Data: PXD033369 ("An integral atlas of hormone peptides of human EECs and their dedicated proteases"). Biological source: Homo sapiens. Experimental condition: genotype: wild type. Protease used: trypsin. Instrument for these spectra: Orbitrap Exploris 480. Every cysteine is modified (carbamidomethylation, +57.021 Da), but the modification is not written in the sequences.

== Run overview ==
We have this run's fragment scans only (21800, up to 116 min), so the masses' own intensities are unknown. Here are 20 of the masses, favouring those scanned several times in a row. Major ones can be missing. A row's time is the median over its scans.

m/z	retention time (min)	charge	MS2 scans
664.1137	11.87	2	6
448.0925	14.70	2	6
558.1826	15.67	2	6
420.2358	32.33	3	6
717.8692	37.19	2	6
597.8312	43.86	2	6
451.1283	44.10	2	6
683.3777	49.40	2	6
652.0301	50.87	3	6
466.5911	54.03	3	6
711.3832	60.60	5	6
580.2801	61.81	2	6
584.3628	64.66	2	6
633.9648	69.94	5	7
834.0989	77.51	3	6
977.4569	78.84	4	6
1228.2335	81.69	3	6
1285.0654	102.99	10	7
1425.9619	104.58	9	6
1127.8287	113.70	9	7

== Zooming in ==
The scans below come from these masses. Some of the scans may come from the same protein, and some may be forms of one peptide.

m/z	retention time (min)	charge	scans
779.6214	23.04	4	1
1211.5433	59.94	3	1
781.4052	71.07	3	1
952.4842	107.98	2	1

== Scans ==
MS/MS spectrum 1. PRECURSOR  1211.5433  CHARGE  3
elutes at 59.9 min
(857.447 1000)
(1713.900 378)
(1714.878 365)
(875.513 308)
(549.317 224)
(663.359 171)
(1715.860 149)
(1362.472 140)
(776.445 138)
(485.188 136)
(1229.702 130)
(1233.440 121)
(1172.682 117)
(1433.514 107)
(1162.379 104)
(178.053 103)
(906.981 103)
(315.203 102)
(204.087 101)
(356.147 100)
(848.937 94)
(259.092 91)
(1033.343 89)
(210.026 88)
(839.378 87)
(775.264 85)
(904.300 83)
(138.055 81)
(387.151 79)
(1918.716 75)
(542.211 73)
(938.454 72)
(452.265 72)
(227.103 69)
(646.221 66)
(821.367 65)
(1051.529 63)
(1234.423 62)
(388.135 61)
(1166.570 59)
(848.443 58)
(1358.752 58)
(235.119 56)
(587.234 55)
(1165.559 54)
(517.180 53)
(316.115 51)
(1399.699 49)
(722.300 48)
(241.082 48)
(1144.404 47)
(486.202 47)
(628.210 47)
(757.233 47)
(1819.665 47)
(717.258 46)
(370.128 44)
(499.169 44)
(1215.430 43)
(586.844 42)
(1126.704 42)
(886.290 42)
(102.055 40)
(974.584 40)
Assignment: EEEEEEEEEAEAGEEAVPEEEGPTVVLNPHPSL 90%
Annotation: 1714.88 [y16] | 259.09 [b2] | 388.14 [b3] | 517.18 [b4] | 646.22 [b5] | 775.26 [b6] | 904.30 [b7] | 1033.34 [b8] | 1162.38 [b9] | 1233.44 [b10] | 1362.47 [b11] | 1433.51 [b12] | 1819.67 [b16] | 1918.72 [b17] | 848.94 [y16-H2O(2+)] | 241.08 [b2-H2O] | 370.13 [b3-H2O] | 499.17 [b4-H2O] | 628.21 [b5-H2O] | 886.29 [b7-H2O] | 1215.43 [b10-H2O] | 102.06 [a1] | 316.12 [internal GEE] | 356.15 [internal PEE] | 387.15 [internal EAGE] | 485.19 [internal PEEE] | 542.21 [internal PEEEG]

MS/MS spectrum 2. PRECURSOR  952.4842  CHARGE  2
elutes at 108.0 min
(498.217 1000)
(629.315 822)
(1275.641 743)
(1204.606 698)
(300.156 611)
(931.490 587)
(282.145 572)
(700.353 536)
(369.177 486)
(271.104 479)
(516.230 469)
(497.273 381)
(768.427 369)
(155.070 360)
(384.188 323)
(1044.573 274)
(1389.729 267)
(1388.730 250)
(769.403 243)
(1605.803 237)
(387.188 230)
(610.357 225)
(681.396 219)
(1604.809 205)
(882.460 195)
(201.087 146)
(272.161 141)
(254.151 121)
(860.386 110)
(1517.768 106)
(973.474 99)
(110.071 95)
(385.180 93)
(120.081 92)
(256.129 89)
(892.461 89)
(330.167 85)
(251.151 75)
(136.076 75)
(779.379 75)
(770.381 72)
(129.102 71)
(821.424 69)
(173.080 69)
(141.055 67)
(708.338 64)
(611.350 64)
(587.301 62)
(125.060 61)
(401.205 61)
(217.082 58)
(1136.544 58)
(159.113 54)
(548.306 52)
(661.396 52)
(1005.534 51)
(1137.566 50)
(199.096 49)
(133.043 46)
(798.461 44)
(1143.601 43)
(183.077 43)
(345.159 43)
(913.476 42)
Assignment: unknown

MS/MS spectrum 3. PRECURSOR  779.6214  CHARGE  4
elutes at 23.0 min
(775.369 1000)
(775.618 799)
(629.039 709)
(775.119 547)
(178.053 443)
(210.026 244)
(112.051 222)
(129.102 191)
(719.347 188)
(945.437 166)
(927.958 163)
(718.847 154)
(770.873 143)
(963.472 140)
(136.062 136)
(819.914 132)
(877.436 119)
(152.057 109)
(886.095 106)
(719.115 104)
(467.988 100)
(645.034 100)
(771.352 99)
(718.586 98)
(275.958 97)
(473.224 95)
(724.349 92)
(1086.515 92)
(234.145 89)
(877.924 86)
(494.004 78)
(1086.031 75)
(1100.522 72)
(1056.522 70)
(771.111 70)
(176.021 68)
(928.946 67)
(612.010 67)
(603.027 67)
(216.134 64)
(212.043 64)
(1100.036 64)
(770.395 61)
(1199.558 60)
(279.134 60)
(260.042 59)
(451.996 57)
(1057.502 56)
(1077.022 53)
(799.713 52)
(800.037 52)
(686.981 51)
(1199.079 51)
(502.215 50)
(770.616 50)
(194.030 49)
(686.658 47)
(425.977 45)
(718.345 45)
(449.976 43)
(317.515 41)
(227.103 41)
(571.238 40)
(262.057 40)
Assignment: EDSKEAEKSGEATDGARPQALPEPMQESK 90%
Annotation: 234.15 [y2] | 719.35 [y6] | 945.44 [y8] | 473.22 [y8(2+)] | 819.91 [y15(2+)] | 877.44 [y16(2+)] | 927.96 [y17(2+)] | 963.47 [y18(2+)] | 1056.52 [y20(2+)] | 1100.04 [y21(2+)] | 886.10 [y25(3+)] | 686.66 [b20(3+)] | 1086.03 [b21(2+)] | 724.35 [b21(3+)] | 1199.08 [b23(2+)] | 799.71 [b23(3+)] | 129.10 [y1-H2O] | 216.13 [y2-H2O] | 571.24 [b5-H2O] | 1077.02 [b21-H2O(2+)] | 775.12 [p-H2O(4+)] | 775.37 [p-NH3(4+)] | 775.62 [p-NH3(4+)+i]

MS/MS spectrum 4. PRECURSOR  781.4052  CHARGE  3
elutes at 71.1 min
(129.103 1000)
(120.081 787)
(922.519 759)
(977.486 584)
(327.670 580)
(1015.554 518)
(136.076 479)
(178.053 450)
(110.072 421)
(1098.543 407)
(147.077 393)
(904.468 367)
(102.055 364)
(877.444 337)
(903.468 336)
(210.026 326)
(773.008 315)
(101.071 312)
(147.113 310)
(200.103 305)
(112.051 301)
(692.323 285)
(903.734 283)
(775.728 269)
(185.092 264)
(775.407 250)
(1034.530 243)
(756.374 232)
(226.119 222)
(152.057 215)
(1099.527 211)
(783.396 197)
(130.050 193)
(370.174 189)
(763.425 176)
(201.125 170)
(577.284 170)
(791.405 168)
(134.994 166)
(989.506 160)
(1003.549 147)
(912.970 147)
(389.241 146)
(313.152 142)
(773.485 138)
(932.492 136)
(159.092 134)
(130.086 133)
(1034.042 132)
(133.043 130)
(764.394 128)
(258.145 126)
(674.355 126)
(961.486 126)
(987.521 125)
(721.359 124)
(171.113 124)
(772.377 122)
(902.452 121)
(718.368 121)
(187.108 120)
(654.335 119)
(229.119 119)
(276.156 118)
Assignment: RRPEDQELESLSAIEAELEK 99%
Annotation: 147.11 [y1] | 276.16 [y2] | 389.24 [y3] | 718.37 [y6] | 989.51 [y9] | 902.45 [y16(2+)] | 654.34 [b5] | 327.67 [b5(2+)] | 577.28 [b9(2+)] | 756.37 [b13(2+)] | 877.44 [b15(2+)] | 912.97 [b16(2+)] | 977.49 [b17(2+)] | 1034.04 [b18(2+)] | 1098.54 [b19(2+)] | 129.10 [y1-H2O] | 130.09 [y1-NH3] | 258.15 [y2-H2O] | 772.38 [y14-NH3(2+)] | 764.39 [b6-H2O] | 775.41 [p-H2O(3+)] | 775.73 [p-NH3(3+)] | 101.07 [Q immonium] | 102.06 [E immonium]

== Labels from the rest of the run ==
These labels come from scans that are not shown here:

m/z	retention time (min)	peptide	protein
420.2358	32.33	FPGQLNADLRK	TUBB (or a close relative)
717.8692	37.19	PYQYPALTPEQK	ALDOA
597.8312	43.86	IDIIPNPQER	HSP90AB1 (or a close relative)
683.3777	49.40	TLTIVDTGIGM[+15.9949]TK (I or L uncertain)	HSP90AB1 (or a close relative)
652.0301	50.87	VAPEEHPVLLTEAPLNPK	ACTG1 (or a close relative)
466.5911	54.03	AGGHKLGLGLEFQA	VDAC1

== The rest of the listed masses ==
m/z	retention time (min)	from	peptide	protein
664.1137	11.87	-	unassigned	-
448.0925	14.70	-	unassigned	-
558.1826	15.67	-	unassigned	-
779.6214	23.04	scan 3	EDSKEAEKSGEATDGARPQALPEPMQESK	CHGA
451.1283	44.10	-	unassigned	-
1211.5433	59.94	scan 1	EEEEEEEEEAEAGEEAVPEEEGPTVVLNPHPSL	CHGA
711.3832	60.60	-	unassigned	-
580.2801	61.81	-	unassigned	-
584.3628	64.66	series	probably a PEG-type polymer or detergent, one of a series with steps of C2H4O	-
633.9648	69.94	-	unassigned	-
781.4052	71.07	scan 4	RRPEDQELESLSAIEAELEK	CHGA
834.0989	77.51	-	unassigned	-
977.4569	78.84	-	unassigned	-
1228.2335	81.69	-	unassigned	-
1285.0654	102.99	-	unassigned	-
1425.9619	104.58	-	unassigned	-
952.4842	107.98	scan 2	unassigned	-
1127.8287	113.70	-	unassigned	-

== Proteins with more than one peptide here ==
- Scans 1, 3 and 4: 3 peptides of Chromogranin-A (CHGA, P10645). These scans cover residues 134-162, 228-260 and 427-446 of its 457 residues.